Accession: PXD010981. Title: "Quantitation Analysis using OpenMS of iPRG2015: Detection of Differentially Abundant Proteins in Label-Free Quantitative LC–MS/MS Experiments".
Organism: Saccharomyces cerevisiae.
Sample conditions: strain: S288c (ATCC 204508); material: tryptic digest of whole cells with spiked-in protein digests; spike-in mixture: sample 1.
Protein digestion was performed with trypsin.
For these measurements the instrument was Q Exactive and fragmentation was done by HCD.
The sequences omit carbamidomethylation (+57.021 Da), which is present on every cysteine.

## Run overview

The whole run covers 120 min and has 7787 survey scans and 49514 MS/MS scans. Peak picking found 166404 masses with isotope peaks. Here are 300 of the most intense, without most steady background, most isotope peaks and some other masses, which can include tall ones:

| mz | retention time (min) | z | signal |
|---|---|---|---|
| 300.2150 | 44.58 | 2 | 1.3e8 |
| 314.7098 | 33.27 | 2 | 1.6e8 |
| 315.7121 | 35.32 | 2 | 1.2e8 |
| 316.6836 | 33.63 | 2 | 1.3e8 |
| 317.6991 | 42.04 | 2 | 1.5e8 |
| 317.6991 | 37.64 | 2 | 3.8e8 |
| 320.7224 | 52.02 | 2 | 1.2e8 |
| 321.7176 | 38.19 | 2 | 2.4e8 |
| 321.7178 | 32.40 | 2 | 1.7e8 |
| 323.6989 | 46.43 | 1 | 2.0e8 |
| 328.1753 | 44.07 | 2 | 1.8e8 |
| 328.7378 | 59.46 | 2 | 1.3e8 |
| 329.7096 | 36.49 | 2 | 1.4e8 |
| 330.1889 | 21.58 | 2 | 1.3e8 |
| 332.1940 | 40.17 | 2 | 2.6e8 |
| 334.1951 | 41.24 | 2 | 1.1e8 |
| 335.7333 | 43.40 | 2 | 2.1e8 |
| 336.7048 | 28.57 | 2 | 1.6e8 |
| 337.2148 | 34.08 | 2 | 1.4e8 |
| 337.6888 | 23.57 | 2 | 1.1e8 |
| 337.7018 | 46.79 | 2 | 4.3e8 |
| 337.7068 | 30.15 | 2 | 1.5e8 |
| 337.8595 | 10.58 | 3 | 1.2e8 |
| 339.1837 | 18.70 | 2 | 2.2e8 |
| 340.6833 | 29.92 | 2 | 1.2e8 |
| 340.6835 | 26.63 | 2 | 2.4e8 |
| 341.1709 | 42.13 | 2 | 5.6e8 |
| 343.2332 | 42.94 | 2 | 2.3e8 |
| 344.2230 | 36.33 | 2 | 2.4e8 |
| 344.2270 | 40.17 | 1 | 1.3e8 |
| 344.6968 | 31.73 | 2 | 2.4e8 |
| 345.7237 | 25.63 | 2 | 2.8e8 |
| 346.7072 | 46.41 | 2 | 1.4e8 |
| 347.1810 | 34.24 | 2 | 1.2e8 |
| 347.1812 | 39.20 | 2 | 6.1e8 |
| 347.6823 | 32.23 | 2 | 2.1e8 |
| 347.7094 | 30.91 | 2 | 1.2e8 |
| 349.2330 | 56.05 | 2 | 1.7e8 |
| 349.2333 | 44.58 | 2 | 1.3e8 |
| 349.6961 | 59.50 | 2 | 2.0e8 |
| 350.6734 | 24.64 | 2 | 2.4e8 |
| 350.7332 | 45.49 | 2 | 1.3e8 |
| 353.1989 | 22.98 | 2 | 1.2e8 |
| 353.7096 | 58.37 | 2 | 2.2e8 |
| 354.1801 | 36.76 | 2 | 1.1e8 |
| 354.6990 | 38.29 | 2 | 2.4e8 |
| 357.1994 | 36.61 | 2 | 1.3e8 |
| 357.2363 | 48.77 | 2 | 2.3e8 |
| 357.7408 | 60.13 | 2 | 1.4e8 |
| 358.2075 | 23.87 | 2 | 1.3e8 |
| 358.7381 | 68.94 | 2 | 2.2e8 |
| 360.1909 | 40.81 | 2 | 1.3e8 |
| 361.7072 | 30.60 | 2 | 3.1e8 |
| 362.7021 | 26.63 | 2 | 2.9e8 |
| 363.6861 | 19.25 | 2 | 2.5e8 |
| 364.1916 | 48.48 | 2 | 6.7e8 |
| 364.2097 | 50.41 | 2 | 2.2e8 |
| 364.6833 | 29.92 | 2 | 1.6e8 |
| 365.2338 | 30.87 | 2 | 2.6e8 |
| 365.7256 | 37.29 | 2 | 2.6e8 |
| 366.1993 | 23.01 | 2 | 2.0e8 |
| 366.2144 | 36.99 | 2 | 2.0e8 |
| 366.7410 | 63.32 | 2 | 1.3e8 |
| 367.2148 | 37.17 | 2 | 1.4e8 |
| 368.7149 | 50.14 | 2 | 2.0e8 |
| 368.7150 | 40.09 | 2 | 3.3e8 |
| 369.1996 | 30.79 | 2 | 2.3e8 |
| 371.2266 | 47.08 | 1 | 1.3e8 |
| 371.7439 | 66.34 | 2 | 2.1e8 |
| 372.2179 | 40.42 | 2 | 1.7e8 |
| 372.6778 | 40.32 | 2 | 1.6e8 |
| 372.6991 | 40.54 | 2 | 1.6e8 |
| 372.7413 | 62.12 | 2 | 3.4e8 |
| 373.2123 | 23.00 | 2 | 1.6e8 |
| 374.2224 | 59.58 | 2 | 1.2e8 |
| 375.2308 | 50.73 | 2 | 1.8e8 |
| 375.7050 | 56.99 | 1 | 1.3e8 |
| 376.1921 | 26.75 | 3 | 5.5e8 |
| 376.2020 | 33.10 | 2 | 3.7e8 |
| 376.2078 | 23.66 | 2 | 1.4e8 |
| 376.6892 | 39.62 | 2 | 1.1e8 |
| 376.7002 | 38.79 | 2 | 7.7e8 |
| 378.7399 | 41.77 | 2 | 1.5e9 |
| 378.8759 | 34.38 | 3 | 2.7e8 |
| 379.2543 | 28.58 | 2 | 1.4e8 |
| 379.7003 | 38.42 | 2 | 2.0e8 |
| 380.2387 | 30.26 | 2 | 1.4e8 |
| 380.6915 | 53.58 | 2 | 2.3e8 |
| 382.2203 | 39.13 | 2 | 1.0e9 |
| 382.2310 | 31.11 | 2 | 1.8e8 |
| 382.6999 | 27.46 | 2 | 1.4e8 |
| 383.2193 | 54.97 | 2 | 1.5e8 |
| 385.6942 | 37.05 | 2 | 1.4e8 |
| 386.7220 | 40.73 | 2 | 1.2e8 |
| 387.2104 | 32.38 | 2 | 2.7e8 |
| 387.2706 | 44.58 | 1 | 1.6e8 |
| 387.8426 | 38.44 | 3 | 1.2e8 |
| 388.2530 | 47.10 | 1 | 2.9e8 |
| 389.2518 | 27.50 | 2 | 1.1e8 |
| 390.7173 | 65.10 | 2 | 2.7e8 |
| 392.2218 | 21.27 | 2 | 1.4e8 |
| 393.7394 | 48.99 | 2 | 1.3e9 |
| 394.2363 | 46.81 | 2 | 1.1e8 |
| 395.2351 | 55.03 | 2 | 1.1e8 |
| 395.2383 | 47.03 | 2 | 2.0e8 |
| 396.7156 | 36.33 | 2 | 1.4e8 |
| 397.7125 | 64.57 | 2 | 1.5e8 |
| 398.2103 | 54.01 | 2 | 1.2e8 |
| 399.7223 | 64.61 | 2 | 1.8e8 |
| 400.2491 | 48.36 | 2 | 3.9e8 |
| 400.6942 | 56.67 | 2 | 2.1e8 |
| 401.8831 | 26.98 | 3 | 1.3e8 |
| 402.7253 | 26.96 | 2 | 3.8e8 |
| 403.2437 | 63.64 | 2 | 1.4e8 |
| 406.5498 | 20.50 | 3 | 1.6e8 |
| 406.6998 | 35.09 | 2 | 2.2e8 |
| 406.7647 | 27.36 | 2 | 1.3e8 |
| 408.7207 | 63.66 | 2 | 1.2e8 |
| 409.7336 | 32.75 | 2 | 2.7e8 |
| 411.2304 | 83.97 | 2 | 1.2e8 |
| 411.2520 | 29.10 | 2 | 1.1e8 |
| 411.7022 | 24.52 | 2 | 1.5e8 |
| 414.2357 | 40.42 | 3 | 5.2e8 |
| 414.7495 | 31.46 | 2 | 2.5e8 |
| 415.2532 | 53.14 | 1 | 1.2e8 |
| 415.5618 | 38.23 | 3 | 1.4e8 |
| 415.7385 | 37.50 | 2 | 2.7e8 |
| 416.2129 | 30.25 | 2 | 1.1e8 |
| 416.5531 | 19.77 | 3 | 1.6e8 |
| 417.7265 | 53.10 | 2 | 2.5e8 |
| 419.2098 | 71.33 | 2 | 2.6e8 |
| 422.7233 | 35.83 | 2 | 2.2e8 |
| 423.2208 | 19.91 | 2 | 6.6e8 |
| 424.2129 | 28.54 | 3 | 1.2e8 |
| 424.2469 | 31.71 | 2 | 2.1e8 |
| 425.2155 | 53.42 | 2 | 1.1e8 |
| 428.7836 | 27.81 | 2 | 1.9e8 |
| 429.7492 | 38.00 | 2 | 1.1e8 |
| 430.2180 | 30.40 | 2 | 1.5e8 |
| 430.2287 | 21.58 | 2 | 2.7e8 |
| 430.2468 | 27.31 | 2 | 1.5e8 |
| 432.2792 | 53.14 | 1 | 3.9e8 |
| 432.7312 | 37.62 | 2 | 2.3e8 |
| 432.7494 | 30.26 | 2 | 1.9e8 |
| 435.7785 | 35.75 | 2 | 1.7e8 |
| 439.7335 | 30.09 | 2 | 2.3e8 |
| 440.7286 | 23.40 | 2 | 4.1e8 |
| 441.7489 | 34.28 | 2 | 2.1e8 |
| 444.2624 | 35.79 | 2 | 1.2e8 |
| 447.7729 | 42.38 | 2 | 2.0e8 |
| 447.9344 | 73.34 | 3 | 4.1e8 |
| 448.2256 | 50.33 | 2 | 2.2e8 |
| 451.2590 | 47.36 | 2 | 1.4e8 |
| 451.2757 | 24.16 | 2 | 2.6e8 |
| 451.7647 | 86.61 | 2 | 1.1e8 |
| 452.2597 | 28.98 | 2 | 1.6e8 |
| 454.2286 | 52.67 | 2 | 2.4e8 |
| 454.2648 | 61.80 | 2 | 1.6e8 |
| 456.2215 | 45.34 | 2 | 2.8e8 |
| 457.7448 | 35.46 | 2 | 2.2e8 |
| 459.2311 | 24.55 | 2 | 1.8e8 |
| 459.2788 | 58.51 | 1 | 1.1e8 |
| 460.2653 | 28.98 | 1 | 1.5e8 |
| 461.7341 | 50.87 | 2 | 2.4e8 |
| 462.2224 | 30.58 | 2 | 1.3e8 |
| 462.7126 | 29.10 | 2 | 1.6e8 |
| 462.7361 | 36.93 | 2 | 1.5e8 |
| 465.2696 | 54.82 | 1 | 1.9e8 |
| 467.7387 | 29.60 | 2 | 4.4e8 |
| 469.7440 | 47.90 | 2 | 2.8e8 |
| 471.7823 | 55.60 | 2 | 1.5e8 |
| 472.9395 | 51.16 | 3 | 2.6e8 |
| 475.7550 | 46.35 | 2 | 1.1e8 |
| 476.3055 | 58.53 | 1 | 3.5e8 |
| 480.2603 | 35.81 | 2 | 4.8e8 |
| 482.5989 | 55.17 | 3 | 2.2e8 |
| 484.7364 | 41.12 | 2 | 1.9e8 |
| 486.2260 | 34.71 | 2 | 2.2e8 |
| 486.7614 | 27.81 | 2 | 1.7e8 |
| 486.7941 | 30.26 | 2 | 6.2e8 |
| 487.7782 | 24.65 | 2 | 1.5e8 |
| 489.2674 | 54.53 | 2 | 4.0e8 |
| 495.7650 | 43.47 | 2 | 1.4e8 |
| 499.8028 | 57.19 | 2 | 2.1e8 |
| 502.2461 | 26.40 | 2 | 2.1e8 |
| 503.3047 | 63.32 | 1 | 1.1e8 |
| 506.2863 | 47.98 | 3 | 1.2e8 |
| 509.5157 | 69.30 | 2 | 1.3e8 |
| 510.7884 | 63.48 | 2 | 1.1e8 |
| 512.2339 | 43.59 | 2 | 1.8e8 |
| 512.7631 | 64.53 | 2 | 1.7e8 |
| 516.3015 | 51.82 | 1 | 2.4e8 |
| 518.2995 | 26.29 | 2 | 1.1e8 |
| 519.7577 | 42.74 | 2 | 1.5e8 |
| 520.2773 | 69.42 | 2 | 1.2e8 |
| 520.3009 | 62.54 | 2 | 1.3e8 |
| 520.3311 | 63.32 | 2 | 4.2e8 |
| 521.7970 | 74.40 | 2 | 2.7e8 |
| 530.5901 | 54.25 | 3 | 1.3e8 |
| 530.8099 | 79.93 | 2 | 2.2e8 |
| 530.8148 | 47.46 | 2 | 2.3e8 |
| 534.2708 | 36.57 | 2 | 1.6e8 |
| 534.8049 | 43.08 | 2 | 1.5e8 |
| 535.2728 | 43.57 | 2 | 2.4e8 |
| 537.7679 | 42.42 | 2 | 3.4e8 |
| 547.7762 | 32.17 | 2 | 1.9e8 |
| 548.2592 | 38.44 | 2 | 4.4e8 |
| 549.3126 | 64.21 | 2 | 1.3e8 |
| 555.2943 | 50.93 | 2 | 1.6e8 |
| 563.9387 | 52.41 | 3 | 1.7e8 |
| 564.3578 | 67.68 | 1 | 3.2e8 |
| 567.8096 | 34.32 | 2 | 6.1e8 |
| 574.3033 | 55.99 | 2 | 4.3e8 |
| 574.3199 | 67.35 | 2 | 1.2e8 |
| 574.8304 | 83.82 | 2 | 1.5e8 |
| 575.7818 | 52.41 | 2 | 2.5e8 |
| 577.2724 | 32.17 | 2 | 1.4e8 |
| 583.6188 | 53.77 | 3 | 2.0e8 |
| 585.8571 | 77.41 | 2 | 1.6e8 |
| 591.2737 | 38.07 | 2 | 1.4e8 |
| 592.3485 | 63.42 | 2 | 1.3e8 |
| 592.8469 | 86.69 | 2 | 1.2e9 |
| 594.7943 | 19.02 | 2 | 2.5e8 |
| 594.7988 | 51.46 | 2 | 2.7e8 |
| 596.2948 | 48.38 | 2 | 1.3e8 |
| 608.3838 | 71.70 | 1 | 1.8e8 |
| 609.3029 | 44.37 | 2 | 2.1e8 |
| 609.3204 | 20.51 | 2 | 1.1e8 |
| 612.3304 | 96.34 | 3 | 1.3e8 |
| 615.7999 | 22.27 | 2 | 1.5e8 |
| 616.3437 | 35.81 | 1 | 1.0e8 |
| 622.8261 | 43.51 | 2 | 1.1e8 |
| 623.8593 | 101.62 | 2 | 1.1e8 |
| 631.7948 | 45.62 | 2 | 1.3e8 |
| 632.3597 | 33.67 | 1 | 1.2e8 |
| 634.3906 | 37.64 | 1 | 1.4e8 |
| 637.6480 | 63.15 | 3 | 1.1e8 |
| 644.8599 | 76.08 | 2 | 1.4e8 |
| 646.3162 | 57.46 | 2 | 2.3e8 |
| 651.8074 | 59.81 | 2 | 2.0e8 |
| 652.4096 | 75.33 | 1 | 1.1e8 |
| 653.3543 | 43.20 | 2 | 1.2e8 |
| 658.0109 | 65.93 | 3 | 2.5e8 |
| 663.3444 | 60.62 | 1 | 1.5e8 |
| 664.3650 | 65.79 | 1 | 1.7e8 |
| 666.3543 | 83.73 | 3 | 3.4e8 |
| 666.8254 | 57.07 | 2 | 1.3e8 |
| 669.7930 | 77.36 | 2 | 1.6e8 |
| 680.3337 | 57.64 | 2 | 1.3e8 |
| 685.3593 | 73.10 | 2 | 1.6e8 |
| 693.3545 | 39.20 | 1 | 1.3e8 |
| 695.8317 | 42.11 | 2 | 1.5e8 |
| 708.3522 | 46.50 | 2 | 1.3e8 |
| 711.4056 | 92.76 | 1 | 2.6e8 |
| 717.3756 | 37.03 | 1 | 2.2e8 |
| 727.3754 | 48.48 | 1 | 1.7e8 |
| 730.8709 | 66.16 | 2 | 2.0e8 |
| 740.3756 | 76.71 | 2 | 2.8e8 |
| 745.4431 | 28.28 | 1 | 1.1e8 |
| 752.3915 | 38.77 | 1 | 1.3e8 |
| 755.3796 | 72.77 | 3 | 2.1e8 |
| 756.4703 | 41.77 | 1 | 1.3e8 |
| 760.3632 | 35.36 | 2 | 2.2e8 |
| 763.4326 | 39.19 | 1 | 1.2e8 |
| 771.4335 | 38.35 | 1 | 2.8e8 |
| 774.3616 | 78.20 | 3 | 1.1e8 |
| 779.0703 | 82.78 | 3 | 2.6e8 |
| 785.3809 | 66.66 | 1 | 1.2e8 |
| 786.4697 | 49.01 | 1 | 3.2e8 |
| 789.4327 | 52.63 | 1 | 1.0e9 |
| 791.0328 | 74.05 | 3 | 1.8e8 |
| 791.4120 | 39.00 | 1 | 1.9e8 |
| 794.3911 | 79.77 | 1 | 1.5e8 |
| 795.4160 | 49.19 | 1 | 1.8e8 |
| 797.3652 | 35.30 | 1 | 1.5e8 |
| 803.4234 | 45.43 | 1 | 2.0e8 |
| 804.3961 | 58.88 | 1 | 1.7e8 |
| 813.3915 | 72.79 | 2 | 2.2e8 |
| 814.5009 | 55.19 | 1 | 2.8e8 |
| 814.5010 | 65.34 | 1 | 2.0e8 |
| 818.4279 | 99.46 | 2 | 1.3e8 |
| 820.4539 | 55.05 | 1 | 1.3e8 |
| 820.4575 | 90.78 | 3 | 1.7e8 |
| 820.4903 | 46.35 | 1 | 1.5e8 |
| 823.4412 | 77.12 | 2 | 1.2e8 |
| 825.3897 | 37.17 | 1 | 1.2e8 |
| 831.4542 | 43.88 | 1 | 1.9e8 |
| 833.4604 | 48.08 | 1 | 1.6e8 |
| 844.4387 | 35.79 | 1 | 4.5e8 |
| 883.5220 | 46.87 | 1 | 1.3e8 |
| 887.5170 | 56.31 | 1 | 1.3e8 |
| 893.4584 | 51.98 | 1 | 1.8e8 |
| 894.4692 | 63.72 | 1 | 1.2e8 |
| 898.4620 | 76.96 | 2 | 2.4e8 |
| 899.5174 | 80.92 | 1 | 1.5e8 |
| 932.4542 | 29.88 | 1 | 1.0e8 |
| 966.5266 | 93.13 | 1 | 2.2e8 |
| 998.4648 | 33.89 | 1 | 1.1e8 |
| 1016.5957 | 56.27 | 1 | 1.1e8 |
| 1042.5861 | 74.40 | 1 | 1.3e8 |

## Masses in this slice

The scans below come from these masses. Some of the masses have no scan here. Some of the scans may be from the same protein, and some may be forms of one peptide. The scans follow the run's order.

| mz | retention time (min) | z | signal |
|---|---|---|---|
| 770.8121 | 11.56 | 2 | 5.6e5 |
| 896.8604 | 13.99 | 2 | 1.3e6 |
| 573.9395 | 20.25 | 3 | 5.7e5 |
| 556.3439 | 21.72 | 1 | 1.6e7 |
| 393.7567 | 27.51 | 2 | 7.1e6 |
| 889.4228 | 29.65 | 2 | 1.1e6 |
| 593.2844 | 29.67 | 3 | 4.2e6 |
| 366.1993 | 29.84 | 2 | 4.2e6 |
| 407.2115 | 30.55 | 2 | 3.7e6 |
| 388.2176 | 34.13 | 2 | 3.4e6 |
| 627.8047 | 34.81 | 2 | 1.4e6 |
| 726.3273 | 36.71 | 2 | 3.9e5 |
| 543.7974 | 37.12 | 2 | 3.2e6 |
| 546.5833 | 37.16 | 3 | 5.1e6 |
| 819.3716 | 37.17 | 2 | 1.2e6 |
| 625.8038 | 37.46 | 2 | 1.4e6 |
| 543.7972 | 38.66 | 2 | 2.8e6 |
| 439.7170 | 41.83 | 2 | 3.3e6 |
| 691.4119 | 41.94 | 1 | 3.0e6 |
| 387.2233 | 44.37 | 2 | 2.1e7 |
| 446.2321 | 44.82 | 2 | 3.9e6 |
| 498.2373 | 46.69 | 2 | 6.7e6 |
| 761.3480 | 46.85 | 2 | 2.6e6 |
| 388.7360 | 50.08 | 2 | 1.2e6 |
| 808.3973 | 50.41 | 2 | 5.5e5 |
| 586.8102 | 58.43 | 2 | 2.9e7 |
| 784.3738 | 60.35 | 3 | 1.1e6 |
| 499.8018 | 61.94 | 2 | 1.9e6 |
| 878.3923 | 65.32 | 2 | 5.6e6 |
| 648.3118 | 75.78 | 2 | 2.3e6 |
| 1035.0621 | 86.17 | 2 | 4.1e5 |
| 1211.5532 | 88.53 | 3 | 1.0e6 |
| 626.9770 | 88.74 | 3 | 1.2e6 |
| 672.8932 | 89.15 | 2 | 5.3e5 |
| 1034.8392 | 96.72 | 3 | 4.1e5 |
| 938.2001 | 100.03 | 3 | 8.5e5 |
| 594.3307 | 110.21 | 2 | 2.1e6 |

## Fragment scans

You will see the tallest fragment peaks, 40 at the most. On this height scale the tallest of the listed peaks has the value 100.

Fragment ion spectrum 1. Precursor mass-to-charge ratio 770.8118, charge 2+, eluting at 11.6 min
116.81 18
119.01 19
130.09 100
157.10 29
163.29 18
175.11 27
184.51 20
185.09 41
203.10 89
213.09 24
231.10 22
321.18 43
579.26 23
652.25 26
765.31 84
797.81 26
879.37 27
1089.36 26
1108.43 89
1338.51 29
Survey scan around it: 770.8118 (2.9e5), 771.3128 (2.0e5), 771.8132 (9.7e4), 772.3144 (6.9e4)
Peptide call: TTTEDNNGEEESSK
Match confidence: probable
Other candidates: none close
Annotation: 130.09 y1-NH3 | 175.11 a2 | 185.09 b2-H2O | 203.10 b2 | 321.18 y3 | 579.26 y5 | 765.31 y7 | 879.37 y8 | 1108.43 y10 | 1338.51 y12

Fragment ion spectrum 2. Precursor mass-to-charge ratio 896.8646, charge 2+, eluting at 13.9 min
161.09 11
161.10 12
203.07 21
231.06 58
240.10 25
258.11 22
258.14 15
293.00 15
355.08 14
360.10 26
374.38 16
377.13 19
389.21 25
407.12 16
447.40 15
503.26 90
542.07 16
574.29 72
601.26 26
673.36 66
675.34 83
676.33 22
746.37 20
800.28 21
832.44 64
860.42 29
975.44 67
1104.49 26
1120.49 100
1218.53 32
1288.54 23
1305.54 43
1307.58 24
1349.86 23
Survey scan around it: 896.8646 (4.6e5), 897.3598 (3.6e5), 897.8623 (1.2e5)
Peptide call: DDEQSNEDNATANNQK
Match confidence: confident
Other candidates: none close
Annotation: 203.07 a2 | 231.06 b2 | 240.10 EQ-H2O internal | 258.11 EQ internal | 258.14 y2-NH3 | 360.10 b3 | 389.21 y3 | 503.26 y4 | 574.29 y5 | 601.26 y11-NH3^2 | 675.34 y6 | 860.42 y8 | 975.44 y9 | 1104.49 y10 | 1218.53 y11 | 1288.54 y12-NH3

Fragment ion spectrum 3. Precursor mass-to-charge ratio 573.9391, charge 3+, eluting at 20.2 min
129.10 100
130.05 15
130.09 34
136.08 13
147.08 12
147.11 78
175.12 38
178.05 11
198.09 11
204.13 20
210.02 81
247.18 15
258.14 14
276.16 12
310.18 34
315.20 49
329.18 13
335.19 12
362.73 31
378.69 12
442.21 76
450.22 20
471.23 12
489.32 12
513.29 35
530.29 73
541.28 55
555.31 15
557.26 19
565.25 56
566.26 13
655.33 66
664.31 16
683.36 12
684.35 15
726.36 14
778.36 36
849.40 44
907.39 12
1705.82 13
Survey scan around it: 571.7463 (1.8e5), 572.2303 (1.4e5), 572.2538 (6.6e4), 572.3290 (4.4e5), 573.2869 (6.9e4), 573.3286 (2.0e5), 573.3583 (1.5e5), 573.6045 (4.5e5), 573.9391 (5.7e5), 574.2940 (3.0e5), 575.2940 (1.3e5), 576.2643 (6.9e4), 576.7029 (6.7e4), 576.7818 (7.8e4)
Peptide call: RNGNVNTNANVDDSTK at M+1
Match confidence: confident
Other candidates: none close
Annotation: 129.10 y1-H2O | 130.09 y1-NH3 | 147.11 y1 | 335.19 y3 | 378.69 b7^2 | 442.21 b4 | 450.22 y4 | 471.23 b9^2 | 513.29 a5 | 541.28 b5 | 565.25 y5 | 655.33 b6 | 664.31 y6 | 778.36 y7 | 849.40 y8

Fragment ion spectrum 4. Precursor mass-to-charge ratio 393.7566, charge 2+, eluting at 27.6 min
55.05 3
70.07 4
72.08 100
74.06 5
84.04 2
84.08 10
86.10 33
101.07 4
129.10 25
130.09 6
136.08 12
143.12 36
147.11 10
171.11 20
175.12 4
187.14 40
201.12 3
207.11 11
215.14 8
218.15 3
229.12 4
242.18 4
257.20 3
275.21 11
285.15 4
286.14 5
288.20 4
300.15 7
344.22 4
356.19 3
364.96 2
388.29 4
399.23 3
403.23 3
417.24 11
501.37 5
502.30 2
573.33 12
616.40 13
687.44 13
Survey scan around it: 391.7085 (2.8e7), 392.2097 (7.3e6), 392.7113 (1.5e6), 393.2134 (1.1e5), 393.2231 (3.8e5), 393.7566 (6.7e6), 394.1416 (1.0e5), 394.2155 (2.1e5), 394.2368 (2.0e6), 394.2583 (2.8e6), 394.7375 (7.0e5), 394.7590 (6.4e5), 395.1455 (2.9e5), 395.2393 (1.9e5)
Peptide call: VADLIKK
Match confidence: confident
Other candidates: none close
Annotation: 72.08 immonium V | 84.08 immonium K-NH3 | 86.10 immonium L/I | 129.10 y1-H2O | 130.09 y1-NH3 | 143.12 a2 | 147.11 y1 | 171.11 b2 | 201.12 DL-CO internal | 229.12 DL internal | 242.18 IK internal | 257.20 y2-H2O | 275.21 y2 | 286.14 b3 | 300.15 ADL internal | 344.22 y6^2 | 388.29 y3 | 501.37 y4 | 616.40 y5 | 687.44 y6

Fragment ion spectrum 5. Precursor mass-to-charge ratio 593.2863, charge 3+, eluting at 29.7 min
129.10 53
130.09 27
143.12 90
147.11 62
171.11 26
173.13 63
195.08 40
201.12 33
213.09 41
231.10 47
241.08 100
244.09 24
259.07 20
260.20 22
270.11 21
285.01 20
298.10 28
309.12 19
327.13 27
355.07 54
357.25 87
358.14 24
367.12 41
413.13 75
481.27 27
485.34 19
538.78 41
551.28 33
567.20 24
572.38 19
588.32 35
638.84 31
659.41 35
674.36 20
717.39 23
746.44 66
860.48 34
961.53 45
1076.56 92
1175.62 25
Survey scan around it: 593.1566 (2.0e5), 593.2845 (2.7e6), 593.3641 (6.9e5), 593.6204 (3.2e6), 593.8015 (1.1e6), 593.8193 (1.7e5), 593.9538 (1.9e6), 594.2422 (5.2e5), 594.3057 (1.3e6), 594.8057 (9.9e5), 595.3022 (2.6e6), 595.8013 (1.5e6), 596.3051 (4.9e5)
Peptide call: EEGDATVDTNSSSKPLK
Match confidence: confident
Other candidates: none close
Annotation: 129.10 y1-H2O | 130.09 y1-NH3 | 147.11 y1 | 173.13 TV-CO internal | 201.12 TV internal | 231.10 a2 | 241.08 b2-H2O | 244.09 GDA internal | 260.20 y2 | 298.10 b3-H2O | 357.25 y3 | 413.13 b4-H2O | 481.27 y9^2 | 485.34 y4 | 538.78 y10^2 | 572.38 y5 | 588.32 y11^2 | 638.84 y12^2 | 659.41 y6 | 674.36 y13^2 | 746.44 y7 | 860.48 y8 | 961.53 y9 | 1076.56 y10 | 1175.62 y11

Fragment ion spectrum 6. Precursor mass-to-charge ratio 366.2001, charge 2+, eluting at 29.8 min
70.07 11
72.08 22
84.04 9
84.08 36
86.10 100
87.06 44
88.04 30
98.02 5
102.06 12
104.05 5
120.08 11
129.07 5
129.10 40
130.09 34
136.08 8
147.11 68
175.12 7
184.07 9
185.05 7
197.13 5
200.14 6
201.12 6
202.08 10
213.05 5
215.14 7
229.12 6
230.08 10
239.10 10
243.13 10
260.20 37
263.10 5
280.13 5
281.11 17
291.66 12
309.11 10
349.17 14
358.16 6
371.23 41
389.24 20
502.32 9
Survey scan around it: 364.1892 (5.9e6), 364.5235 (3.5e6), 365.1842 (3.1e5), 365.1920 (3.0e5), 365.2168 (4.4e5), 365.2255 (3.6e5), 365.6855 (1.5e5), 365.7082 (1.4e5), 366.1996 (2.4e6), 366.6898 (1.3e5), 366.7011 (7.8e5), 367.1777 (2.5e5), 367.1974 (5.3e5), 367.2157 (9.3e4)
Peptide call: unknown

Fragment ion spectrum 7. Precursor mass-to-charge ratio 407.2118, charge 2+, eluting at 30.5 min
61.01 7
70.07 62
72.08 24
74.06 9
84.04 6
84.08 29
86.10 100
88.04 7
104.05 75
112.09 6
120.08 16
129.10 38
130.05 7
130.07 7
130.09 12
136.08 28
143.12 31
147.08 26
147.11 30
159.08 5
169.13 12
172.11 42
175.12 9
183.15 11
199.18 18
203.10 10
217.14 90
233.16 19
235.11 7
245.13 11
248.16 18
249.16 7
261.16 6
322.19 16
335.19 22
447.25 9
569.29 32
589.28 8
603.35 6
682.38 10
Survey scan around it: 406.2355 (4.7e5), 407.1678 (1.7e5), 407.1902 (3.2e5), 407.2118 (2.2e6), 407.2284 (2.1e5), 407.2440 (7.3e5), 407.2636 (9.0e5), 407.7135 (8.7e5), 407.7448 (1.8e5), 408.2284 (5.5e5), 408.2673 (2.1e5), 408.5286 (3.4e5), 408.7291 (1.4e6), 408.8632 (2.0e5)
Peptide call: MLYASTK
Match confidence: confident
Other candidates: none close
Annotation: 74.06 immonium T | 84.08 immonium K-NH3 | 86.10 immonium L/I | 104.05 immonium M | 129.10 y1-H2O | 130.09 y1-NH3 | 136.08 immonium Y | 147.11 y1 | 159.08 AS internal | 217.14 a2 | 235.11 YA internal | 245.13 b2 | 248.16 y2 | 335.19 y3 | 569.29 y5 | 682.38 y6

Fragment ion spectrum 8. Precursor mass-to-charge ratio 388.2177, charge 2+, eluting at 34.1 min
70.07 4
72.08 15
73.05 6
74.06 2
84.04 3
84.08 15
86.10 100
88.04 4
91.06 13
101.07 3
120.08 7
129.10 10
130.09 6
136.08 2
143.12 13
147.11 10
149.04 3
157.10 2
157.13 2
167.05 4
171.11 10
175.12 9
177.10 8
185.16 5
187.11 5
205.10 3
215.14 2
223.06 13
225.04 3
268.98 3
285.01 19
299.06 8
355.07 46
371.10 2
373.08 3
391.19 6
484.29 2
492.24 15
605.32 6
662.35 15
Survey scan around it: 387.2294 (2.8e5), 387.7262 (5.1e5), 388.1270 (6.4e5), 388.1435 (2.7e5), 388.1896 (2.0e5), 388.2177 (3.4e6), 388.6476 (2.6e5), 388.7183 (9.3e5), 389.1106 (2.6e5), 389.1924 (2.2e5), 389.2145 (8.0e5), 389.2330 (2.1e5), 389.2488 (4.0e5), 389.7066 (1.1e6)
Peptide call: LGLTSER
Match confidence: confident
Other candidates: none close
Annotation: 74.06 immonium T | 84.04 immonium E-H2O | 86.10 immonium L/I | 143.12 a2 | 171.11 b2 | 175.12 y1 | 215.14 LT internal | 391.19 y3 | 492.24 y4 | 605.32 y5 | 662.35 y6

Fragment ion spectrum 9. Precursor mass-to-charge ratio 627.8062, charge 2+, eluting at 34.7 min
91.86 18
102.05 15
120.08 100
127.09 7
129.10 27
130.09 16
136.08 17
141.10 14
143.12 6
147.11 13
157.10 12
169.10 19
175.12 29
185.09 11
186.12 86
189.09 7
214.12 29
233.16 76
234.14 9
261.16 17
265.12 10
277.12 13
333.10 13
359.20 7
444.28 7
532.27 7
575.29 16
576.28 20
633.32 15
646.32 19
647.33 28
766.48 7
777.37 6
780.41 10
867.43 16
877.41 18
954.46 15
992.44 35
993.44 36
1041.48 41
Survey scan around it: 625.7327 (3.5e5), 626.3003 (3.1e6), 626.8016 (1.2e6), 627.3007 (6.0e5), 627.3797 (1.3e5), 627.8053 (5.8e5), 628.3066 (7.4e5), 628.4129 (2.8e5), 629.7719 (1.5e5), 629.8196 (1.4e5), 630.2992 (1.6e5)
Peptide call: NVSSSFTQTQR
Match confidence: confident
Other candidates: none close
Annotation: 120.08 immonium F | 175.12 y1 | 186.12 a2 | 214.12 b2 | 633.32 y5 | 780.41 y6 | 867.43 y7 | 954.46 y8 | 1041.48 y9

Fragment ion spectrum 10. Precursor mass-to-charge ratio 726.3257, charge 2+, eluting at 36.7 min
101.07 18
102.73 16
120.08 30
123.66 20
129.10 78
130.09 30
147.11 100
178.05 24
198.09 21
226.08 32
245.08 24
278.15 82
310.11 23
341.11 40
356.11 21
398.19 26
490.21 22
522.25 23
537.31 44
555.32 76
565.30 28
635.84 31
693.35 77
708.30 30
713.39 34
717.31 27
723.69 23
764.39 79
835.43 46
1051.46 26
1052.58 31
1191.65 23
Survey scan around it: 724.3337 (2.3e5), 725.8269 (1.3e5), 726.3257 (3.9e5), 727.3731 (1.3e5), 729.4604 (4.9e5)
Peptide call: QNDEEAAGASTVMK at M+1
Match confidence: probable
Other candidates: none close
Annotation: 101.07 a1 | 129.10 y1-H2O | 130.09 y1-NH3 | 147.11 y1 | 226.08 b2-NH3 | 245.08 DE internal | 278.15 y2 | 341.11 b3-NH3 | 565.30 y5 | 693.35 y7 | 717.31 p-NH3^2 | 764.39 y8 | 835.43 y9

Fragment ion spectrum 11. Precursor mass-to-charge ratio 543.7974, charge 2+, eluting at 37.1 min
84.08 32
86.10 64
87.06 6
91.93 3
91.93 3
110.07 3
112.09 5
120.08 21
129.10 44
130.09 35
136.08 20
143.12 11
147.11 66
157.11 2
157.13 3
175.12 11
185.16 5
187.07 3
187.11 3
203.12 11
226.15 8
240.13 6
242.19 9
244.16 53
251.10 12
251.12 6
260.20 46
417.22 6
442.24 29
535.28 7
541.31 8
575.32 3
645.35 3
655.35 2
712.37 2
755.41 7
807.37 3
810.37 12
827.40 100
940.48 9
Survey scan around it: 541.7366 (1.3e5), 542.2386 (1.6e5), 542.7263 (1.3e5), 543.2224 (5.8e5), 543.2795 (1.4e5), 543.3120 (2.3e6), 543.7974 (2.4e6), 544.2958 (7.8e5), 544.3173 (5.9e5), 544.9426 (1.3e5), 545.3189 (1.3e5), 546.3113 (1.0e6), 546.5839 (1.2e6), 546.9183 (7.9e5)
Peptide call: RGIDVNGDIK
Match confidence: confident
Other candidates: none close
Annotation: 84.08 immonium K-NH3 | 86.10 immonium L/I | 87.06 immonium N | 112.09 immonium R-NH3 | 129.10 y1-H2O | 130.09 y1-NH3 | 147.11 y1 | 242.19 y2-H2O | 260.20 y2 | 442.24 b4 | 535.28 p-NH3^2 | 541.31 b5 | 645.35 y6 | 655.35 b6 | 712.37 b7 | 810.37 b8-NH3 | 827.40 b8 | 940.48 b9

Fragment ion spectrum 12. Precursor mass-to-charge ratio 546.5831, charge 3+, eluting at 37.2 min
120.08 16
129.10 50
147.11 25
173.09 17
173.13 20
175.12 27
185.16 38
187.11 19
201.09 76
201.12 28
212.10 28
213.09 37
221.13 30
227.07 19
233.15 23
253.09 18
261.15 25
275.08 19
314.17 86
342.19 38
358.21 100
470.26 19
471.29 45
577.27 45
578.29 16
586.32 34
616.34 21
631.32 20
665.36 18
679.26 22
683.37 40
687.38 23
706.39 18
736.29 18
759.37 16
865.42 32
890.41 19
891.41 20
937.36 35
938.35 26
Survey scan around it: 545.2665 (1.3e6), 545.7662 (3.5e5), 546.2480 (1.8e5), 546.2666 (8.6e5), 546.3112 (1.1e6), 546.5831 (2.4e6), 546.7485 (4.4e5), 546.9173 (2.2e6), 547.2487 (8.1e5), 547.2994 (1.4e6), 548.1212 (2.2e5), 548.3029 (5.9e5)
Peptide call: EDSLDHGSNPDLPNK
Match confidence: probable
Other candidates: none close
Annotation: 129.10 y1-H2O | 147.11 y1 | 227.07 b2-H2O | 261.15 y2 | 342.19 y6^2 | 358.21 y3 | 471.29 y4 | 586.32 y5 | 665.36 y6-H2O | 679.26 b6-H2O | 683.37 y6 | 736.29 b7-H2O | 937.36 b9-H2O | 938.35 b9-NH3

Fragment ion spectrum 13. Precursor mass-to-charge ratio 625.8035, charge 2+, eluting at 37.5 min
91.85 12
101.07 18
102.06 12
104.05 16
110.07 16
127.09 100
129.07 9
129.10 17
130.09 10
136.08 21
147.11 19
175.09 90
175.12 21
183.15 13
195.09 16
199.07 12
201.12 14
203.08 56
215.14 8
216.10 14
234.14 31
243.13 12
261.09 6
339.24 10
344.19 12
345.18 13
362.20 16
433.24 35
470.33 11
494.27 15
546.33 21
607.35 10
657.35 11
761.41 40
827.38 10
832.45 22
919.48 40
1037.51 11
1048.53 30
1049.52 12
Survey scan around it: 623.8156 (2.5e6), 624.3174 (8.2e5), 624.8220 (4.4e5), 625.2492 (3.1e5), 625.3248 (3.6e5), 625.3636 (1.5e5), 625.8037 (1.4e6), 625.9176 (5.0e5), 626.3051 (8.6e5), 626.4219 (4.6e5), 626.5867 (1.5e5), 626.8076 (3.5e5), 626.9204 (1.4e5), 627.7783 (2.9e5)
Peptide call: AMESASQLAQSK
Match confidence: confident
Other candidates: none close
Annotation: 101.07 immonium Q | 102.06 immonium E | 104.05 immonium M | 129.10 y1-H2O | 130.09 y1-NH3 | 147.11 y1 | 175.09 a2 | 203.08 b2 | 216.10 SQ internal | 234.14 y2 | 261.09 ME internal | 344.19 y3-H2O | 345.18 y3-NH3 | 362.20 y3 | 433.24 y4 | 546.33 y5 | 657.35 y6-NH3 | 761.41 y7 | 832.45 y8 | 919.48 y9 | 1048.53 y10

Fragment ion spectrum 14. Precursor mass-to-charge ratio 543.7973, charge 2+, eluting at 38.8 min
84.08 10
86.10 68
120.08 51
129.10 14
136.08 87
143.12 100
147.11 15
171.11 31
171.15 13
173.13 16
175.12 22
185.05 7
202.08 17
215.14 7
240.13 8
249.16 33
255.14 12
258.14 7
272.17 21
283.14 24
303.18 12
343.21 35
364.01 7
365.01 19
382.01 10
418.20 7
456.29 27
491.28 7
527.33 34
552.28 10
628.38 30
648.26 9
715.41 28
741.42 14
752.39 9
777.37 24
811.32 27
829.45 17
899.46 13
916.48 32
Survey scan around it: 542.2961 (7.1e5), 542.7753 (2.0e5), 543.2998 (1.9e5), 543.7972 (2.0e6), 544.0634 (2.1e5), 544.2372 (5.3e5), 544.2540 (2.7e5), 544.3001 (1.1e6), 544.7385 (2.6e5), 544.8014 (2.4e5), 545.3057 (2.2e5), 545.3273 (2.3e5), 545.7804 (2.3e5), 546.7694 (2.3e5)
Peptide call: GISNSTAIAPR
Match confidence: confident
Other candidates: none close
Annotation: 86.10 immonium L/I | 143.12 a2 | 171.11 b2 | 175.12 y1 | 202.08 SN internal | 240.13 b3-H2O | 255.14 y2-NH3 | 258.14 b3 | 272.17 y2 | 343.21 y3 | 456.29 y4 | 527.33 y5 | 628.38 y6 | 715.41 y7 | 829.45 y8 | 899.46 y9-NH3 | 916.48 y9

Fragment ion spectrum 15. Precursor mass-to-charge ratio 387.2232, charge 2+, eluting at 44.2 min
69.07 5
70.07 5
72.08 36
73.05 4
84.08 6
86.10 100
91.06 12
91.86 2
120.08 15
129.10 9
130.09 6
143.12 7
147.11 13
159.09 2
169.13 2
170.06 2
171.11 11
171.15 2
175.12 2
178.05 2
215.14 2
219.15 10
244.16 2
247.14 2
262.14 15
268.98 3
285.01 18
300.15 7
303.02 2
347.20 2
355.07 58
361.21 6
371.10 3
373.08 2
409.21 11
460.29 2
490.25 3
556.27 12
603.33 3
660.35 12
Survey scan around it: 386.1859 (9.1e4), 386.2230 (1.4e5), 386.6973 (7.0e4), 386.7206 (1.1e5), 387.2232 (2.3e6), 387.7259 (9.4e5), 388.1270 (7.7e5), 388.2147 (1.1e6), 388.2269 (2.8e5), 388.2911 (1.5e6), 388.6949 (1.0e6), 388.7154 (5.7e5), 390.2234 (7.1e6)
Peptide call: IGLEVDK
Match confidence: confident
Other candidates: none close
Annotation: 72.08 immonium V | 84.08 immonium K-NH3 | 86.10 immonium L/I | 129.10 y1-H2O | 130.09 y1-NH3 | 143.12 a2 | 147.11 y1 | 171.11 b2 | 262.14 y2 | 300.15 GLE internal | 361.21 y3 | 490.25 y4 | 603.33 y5 | 660.35 y6

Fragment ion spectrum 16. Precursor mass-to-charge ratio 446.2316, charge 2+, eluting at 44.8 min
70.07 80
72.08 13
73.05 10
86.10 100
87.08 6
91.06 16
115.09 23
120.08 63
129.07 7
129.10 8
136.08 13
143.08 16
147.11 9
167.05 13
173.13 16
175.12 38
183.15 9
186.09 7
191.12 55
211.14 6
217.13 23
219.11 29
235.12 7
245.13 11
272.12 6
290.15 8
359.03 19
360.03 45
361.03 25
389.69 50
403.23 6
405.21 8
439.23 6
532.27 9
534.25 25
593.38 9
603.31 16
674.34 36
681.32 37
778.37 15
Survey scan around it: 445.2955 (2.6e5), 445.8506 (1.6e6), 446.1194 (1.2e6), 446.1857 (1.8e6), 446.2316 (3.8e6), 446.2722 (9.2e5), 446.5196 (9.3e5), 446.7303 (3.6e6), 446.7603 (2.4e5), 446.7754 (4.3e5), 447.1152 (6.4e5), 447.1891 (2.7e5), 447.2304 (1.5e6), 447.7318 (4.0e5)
Peptide call: IPFETER
Match confidence: probable
Other candidates: none close
Annotation: 70.07 immonium P | 86.10 immonium L/I | 120.08 immonium F | 175.12 y1 | 183.15 a2 | 211.14 b2 | 217.13 PF-CO internal | 245.13 PF internal | 389.69 y6^2 | 405.21 y3 | 534.25 y4 | 681.32 y5 | 778.37 y6

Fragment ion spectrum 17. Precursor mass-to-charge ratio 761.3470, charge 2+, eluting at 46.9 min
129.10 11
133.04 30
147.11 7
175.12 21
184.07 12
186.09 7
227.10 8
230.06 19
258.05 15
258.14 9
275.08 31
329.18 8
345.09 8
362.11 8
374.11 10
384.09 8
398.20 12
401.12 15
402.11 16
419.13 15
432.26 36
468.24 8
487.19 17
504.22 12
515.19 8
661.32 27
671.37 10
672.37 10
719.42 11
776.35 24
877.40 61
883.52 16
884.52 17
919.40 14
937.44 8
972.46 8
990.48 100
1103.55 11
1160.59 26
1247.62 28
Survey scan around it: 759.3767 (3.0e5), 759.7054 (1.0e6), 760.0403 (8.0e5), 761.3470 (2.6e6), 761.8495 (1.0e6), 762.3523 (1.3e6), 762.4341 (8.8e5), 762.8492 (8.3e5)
Peptide call: CNSGILTDNDGTVR
Match confidence: confident
Other candidates: none close
Annotation: 133.04 a1 | 175.12 y1 | 258.05 b2-NH3 | 258.14 SGI internal | 275.08 b2 | 345.09 b3-NH3 | 362.11 b3 | 401.12 b4-H2O | 402.11 b4-NH3 | 419.13 b4 | 432.26 y4 | 515.19 b5-NH3 | 661.32 y6 | 776.35 y7 | 877.40 y8 | 972.46 y9-H2O | 990.48 y9 | 1160.59 y11 | 1247.62 y12

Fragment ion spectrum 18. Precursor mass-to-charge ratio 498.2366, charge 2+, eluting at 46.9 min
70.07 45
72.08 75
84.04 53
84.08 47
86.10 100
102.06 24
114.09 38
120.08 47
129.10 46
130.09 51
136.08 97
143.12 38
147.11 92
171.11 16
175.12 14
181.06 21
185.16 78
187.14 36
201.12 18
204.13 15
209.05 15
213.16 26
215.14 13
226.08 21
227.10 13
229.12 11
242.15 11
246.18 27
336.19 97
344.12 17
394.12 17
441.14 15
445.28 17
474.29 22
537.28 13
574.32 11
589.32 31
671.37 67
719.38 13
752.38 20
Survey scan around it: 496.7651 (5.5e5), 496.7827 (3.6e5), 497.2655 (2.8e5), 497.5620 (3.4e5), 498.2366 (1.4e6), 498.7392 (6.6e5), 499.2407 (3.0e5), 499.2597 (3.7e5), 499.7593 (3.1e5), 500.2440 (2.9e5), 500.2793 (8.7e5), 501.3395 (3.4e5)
Peptide call: ENYDDLVK
Match confidence: confident
Other candidates: none close
Annotation: 72.08 immonium V | 84.04 immonium E-H2O | 84.08 immonium K-NH3 | 86.10 immonium L/I | 102.06 a1 | 129.10 y1-H2O | 130.09 y1-NH3 | 136.08 immonium Y | 147.11 y1 | 226.08 b2-H2O | 246.18 y2 | 394.12 YDD internal | 474.29 y4 | 589.32 y5 | 752.38 y6

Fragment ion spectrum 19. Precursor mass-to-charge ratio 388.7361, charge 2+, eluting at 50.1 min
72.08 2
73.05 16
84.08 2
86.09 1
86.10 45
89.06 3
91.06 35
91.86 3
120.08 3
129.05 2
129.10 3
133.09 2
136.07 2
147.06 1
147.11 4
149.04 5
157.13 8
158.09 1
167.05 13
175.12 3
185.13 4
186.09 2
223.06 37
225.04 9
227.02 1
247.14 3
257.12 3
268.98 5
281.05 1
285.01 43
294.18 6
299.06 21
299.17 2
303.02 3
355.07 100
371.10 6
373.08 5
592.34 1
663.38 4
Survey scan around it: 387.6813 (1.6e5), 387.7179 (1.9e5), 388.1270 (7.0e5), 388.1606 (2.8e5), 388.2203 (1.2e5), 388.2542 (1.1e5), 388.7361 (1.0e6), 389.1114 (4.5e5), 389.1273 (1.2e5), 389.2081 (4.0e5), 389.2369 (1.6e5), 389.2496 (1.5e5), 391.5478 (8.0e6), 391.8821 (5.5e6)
Peptide call: IANAIFK
Match confidence: confident
Other candidates: none close
Annotation: 84.08 immonium K-NH3 | 86.10 immonium L/I | 120.08 immonium F | 129.10 y1-H2O | 147.11 y1 | 157.13 a2 | 185.13 b2 | 294.18 y2 | 299.17 b3 | 592.34 y5 | 663.38 y6

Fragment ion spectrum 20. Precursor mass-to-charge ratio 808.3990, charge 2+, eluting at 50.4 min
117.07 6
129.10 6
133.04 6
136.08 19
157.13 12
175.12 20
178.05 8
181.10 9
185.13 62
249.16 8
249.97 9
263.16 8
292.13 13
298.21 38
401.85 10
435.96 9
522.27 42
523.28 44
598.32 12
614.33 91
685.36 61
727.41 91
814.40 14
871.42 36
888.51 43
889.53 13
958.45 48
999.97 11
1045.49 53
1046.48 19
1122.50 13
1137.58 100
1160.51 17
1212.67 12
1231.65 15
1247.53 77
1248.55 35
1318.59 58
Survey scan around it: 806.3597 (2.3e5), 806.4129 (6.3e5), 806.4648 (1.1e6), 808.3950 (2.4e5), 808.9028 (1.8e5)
Peptide call: LAIASDSSGEAPEVNR
Match confidence: confident
Other candidates: none close
Annotation: 157.13 a2 | 175.12 y1 | 185.13 b2 | 298.21 b3 | 614.33 y5 | 685.36 y6 | 814.40 y7 | 871.42 y8 | 958.45 y9 | 1045.49 y10 | 1160.51 y11 | 1247.53 y12 | 1318.59 y13

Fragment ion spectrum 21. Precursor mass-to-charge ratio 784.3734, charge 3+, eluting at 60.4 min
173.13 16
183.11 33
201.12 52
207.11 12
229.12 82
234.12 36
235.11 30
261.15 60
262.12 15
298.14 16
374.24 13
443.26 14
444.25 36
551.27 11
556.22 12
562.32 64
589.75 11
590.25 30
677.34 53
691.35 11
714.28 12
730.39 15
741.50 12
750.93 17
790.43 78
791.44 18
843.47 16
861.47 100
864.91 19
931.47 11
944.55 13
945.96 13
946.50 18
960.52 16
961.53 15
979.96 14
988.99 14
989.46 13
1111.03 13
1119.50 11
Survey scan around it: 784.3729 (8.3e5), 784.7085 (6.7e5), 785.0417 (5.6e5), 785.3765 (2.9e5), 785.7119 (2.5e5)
Peptide call: LDFSSSNSHNSSQVALDSTINK
Match confidence: probable
Other candidates: none close
Annotation: 201.12 a2 | 207.11 FS-CO internal | 229.12 b2 | 235.11 FS internal | 261.15 y2 | 374.24 y3 | 562.32 y5 | 677.34 y6 | 790.43 y7 | 861.47 y8 | 979.96 y19-NH3^2 | 1119.50 y21^2

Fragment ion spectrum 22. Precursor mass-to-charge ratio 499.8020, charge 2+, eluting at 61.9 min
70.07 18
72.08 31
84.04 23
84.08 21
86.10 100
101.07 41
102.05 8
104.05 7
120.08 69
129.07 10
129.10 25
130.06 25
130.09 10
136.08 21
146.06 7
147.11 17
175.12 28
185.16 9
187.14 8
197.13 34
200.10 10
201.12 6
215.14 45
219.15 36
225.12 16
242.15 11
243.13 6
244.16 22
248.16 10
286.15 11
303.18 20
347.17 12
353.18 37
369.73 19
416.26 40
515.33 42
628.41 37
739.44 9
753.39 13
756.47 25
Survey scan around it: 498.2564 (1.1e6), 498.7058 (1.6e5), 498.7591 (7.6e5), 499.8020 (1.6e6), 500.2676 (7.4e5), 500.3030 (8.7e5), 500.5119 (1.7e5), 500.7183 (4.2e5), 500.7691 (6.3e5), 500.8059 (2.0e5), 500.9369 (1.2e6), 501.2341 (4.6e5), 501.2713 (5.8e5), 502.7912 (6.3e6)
Peptide call: EIQLVIQR
Match confidence: confident
Other candidates: none close
Annotation: 72.08 immonium V | 84.04 immonium E-H2O | 86.10 immonium L/I | 101.07 immonium Q | 102.05 a1 | 175.12 y1 | 215.14 a2 | 225.12 b2-H2O | 242.15 IQ internal | 243.13 b2 | 286.15 y2-NH3 | 303.18 y2 | 353.18 b3-H2O | 416.26 y3 | 515.33 y4 | 628.41 y5 | 739.44 y6-NH3 | 756.47 y6

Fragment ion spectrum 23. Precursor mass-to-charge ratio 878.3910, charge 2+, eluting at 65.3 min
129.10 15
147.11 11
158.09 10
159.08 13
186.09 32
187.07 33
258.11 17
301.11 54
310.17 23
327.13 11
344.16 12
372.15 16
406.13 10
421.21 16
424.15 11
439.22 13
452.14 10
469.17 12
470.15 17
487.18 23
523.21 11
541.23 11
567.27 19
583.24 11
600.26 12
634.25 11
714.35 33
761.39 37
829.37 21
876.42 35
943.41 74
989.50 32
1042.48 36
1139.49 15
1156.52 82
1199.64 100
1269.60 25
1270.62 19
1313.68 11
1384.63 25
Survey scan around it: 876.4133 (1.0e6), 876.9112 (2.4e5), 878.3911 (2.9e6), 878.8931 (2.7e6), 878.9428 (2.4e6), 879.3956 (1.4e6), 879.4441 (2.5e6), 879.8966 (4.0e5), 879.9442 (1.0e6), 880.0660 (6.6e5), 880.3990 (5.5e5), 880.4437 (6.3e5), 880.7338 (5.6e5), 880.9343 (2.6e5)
Peptide call: GENADINVNDFQEYK
Match confidence: confident
Other candidates: none close
Annotation: 129.10 y1-H2O | 147.11 y1 | 158.09 NA-CO internal | 159.08 a2 | 186.09 NA internal | 187.07 b2 | 258.11 QE internal | 301.11 b3 | 310.17 y2 | 344.16 a4 | 372.15 b4 | 421.21 y3-H2O | 439.22 y3 | 469.17 b5-H2O | 470.15 b5-NH3 | 487.18 b5 | 567.27 y4 | 583.24 b6-NH3 | 600.26 b6 | 714.35 y5 | 829.37 y6 | 943.41 y7 | 1042.48 y8 | 1139.49 y9-NH3 | 1156.52 y9 | 1269.60 y10 | 1384.63 y11
Further peaks fit a co-eluting peptide: VGEASNPLLDGNNLSTR, charge 2, m/z 878.94; its peaks: 761.39 y7 | 876.42 y8 | 989.50 y9 | 1199.64 y11 | 1313.68 y12

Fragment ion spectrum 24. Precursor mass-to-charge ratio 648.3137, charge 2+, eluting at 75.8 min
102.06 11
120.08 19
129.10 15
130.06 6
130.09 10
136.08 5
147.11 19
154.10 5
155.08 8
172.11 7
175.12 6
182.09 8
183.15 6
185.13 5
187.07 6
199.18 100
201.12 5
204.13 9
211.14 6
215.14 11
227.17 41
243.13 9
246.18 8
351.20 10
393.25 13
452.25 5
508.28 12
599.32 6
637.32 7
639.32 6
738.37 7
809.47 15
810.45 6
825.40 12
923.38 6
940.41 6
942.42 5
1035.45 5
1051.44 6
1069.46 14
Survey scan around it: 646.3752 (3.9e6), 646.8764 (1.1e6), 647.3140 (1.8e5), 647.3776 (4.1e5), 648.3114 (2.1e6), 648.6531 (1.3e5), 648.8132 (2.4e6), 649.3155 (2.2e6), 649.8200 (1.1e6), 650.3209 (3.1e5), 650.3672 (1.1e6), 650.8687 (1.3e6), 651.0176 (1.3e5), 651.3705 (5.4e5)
Peptide call: none found

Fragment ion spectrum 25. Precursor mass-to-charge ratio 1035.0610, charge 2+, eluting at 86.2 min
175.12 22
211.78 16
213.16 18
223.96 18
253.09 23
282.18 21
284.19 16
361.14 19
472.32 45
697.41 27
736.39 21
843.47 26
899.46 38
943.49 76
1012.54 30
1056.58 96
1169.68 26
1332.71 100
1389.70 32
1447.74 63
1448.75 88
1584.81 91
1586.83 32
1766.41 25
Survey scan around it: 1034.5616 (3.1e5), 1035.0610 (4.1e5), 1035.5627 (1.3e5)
Peptide call: VLASLHDYILNNQDLIAR at M+1
Match confidence: confident
Other candidates: none close
Annotation: 175.12 y1 | 213.16 b2 | 253.09 HD internal | 284.19 b3 | 472.32 y4 | 697.41 y6-H2O | 736.39 b7 | 899.46 b8 | 943.49 y8 | 1012.54 b9 | 1056.58 y9 | 1169.68 y10 | 1332.71 y11 | 1447.74 y12 | 1448.75 y12+i | 1584.81 y13

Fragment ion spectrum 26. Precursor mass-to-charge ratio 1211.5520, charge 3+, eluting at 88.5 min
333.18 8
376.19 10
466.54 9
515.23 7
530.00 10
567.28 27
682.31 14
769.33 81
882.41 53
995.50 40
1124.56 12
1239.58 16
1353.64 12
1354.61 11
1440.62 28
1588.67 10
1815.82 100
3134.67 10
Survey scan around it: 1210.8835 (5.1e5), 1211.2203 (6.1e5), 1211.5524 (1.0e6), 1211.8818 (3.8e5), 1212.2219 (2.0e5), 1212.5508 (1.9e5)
Peptide call: unassigned

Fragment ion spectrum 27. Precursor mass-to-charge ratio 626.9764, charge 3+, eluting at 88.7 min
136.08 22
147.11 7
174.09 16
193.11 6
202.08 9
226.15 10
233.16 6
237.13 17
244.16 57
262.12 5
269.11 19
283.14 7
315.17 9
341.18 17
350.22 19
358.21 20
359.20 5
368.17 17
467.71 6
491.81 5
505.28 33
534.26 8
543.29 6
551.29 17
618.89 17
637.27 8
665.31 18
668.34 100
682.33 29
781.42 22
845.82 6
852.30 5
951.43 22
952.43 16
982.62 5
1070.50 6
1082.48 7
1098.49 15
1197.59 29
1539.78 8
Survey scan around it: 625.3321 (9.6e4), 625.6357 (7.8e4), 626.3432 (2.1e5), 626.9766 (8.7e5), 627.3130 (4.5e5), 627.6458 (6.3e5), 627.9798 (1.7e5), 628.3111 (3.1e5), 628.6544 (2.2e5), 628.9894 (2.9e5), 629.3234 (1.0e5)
Peptide call: NSIVHMPGDFIYFNPK
Match confidence: confident
Other candidates: none close
Annotation: 136.08 immonium Y | 147.11 y1 | 174.09 a2 | 202.08 b2 | 226.15 y2-H2O | 237.13 VH internal | 244.16 y2 | 262.12 FN internal | 269.11 HM internal | 315.17 b3 | 341.18 y3-NH3 | 350.22 IVH internal | 358.21 y3 | 368.17 VHM internal | 467.71 b9-NH3^2 | 505.28 y4 | 534.26 b5-NH3 | 551.29 b5 | 665.31 b6-NH3 | 668.34 y5 | 682.33 b6 | 781.42 y6 | 951.43 b9 | 1197.59 y10

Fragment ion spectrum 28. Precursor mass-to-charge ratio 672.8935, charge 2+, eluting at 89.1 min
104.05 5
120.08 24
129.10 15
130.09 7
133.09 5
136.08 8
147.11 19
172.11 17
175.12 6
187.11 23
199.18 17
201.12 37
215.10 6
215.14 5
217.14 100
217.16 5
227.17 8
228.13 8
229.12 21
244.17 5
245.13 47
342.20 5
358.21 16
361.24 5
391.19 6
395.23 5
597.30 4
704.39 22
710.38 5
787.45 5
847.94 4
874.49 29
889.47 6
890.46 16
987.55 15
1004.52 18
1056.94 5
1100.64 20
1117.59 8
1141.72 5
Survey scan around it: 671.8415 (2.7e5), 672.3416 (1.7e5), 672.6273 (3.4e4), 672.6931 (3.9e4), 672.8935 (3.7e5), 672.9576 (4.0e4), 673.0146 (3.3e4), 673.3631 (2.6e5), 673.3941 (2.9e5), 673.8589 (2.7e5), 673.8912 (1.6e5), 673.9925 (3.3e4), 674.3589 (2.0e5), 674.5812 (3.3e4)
Peptide call: MILLSDPTITIK
Match confidence: confident
Other candidates: none close
Annotation: 104.05 immonium M | 129.10 y1-H2O | 130.09 y1-NH3 | 147.11 y1 | 199.18 IL-CO internal | 201.12 LS internal | 215.14 TI internal | 217.14 a2 | 227.17 IL internal | 245.13 b2 | 358.21 b3 | 361.24 y3 | 787.45 y7 | 874.49 y8 | 987.55 y9 | 1100.64 y10

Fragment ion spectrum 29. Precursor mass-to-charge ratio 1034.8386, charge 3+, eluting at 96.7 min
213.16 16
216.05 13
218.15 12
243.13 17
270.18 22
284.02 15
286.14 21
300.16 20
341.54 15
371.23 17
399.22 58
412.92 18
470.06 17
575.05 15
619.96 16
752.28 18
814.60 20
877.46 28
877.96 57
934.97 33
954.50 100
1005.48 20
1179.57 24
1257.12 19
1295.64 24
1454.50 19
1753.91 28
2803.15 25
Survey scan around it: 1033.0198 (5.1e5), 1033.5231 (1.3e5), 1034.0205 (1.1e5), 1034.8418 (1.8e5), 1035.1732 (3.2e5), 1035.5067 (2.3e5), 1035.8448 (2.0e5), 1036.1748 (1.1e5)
Peptide call: no peptide assigned

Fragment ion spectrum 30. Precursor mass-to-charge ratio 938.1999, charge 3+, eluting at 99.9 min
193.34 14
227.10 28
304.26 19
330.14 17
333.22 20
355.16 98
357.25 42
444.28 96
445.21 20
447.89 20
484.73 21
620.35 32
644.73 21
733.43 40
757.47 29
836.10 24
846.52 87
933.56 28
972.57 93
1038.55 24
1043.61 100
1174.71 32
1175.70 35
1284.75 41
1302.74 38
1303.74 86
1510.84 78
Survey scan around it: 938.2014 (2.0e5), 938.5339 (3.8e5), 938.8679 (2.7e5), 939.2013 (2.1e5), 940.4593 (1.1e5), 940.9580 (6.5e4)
Peptide call: LLQQHIISLQQPEQLASQSLLSPLK
Match confidence: confident
Other candidates: none close
Annotation: 227.10 PE internal | 355.16 QPE internal | 357.25 y3 | 444.28 y4 | 620.35 b5 | 733.43 b6 | 757.47 y7 | 846.52 b7 | 933.56 b8 | 972.57 y9 | 1043.61 y10 | 1174.71 b10 | 1284.75 y12 | 1302.74 b11 | 1510.84 y14

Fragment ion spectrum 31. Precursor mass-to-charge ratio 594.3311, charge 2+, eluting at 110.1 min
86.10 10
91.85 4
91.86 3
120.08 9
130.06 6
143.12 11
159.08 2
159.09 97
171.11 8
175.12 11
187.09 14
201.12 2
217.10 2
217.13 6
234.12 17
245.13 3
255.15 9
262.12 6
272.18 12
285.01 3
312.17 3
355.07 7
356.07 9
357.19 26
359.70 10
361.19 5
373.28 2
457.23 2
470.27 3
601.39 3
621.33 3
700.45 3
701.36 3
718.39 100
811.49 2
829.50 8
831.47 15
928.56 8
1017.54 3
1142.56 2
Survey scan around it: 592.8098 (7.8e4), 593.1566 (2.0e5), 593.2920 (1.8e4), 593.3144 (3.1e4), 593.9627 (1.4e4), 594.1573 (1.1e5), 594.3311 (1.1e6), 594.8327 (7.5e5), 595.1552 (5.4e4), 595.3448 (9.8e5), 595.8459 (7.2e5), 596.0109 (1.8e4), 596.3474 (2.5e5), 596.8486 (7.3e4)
Peptide call: GLWLPFLGER
Match confidence: confident
Other candidates: none close
Annotation: 86.10 immonium L/I | 120.08 immonium F | 143.12 a2 | 159.09 immonium W | 171.11 b2 | 175.12 y1 | 217.13 PF-CO internal | 245.13 PF internal | 357.19 b3 | 359.70 y6^2 | 361.19 y3 | 457.23 y4-NH3 | 470.27 b4 | 621.33 y5 | 701.36 y6-NH3 | 718.39 y6 | 831.47 y7 | 1017.54 y8

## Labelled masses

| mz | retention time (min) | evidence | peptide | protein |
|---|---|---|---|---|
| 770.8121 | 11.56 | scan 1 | TTTEDNNGEEESSK | MIA40 |
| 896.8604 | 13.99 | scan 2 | DDEQSNEDNATANNQK | MIA40 |
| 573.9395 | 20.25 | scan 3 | RNGNVNTNANVDDSTK at M+1 | ABP140 |
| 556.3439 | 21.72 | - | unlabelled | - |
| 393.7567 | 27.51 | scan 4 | VADLIKK | ABP140 (or a close relative) |
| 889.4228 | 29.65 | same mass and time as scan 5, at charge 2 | EEGDATVDTNSSSKPLK | ABP140 |
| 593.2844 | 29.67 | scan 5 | EEGDATVDTNSSSKPLK | ABP140 |
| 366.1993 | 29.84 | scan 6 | unlabelled | - |
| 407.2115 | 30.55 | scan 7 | MLYASTK | TWF1 |
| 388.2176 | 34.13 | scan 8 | LGLTSER | NMA111 |
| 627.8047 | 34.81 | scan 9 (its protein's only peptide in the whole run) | NVSSSFTQTQR | MRC1 (rests on one peptide) |
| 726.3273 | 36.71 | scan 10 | QNDEEAAGASTVMK at M+1 | PRP8 |
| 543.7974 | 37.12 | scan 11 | RGIDVNGDIK | LPD1 |
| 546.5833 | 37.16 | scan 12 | EDSLDHGSNPDLPNK | TWF1 |
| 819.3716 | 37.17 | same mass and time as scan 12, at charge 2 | EDSLDHGSNPDLPNK | TWF1 |
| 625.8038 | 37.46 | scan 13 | AMESASQLAQSK | SAM37 |
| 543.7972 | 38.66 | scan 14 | GISNSTAIAPR | EAP1 |
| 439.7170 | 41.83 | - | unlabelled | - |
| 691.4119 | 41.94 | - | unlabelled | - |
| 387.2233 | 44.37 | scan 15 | IGLEVDK | LPD1 |
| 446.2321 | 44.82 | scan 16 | IPFETER | PCC1 |
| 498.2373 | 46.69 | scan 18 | ENYDDLVK | MSC7 |
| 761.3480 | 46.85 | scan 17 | CNSGILTDNDGTVR | NMA111 |
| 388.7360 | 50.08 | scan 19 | IANAIFK | CAB3 |
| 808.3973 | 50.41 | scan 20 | LAIASDSSGEAPEVNR | MRPL22 |
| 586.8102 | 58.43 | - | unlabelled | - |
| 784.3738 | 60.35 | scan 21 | LDFSSSNSHNSSQVALDSTINK | SRP101 |
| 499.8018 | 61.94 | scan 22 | EIQLVIQR | NMA111 |
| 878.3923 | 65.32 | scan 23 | GENADINVNDFQEYK | ABP140 |
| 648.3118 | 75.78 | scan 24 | unlabelled | - |
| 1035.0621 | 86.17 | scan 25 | VLASLHDYILNNQDLIAR at M+1 | MSC7 |
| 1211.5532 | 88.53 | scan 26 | unlabelled | - |
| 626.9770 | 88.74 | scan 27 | NSIVHMPGDFIYFNPK | CAB3 |
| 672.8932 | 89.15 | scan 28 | MILLSDPTITIK | PRP8 |
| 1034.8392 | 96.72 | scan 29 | unlabelled | - |
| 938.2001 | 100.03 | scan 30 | LLQQHIISLQQPEQLASQSLLSPLK | MRPL22 |
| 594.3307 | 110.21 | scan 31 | GLWLPFLGER | NMA111 |

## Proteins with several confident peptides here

- Scans 1 and 2: 2 peptides of Mitochondrial intermembrane space import and assembly protein 40 (MIA40, P36046). These scans cover residues 166-181 and 228-241 of its 403 residues.
- Scans 3, 4, 5 and 23: 4 peptides of tRNA(Thr) (cytosine(32)-N(3))-methyltransferase (ABP140, Q08641). These scans cover residues 3-9, 16-32, 103-117 and 229-244 of its 628 residues. 1 of the peptides could also come from a close relative.
- Scans 7 and 12: 2 peptides of Twinfilin-1 (TWF1, P53250). These scans cover residues 91-97 and 301-315 of its 332 residues.
- Scans 8, 17, 22 and 31: 4 peptides of Pro-apoptotic serine protease NMA111 (NMA111, P53920). These scans cover residues 302-308, 369-376 and 702-725 of its 997 residues.
- Scans 10 and 28: 2 peptides of Pre-mRNA-splicing factor 8 (PRP8, P33334). These scans cover residues 2024-2035 and 2109-2122 of its 2413 residues.
- Scans 11 and 15: 2 peptides of Dihydrolipoyl dehydrogenase, mitochondrial (LPD1, P09624). These scans cover residues 93-102 and 318-324 of its 499 residues.
- Scans 18 and 25: 2 peptides of Putative aldehyde dehydrogenase-like protein YHR039C (MSC7, P38694). These scans cover residues 159-176 and 400-407 of its 644 residues.
- Scans 19 and 27: 2 peptides of Coenzyme A biosynthesis protein 3 (CAB3, P36076). These scans cover residues 205-211 and 245-260 of its 571 residues.
- Scans 20 and 30: 2 peptides of Large ribosomal subunit protein uL22m (MRPL22, P53881). These scans cover residues 68-83 and 93-117 of its 309 residues.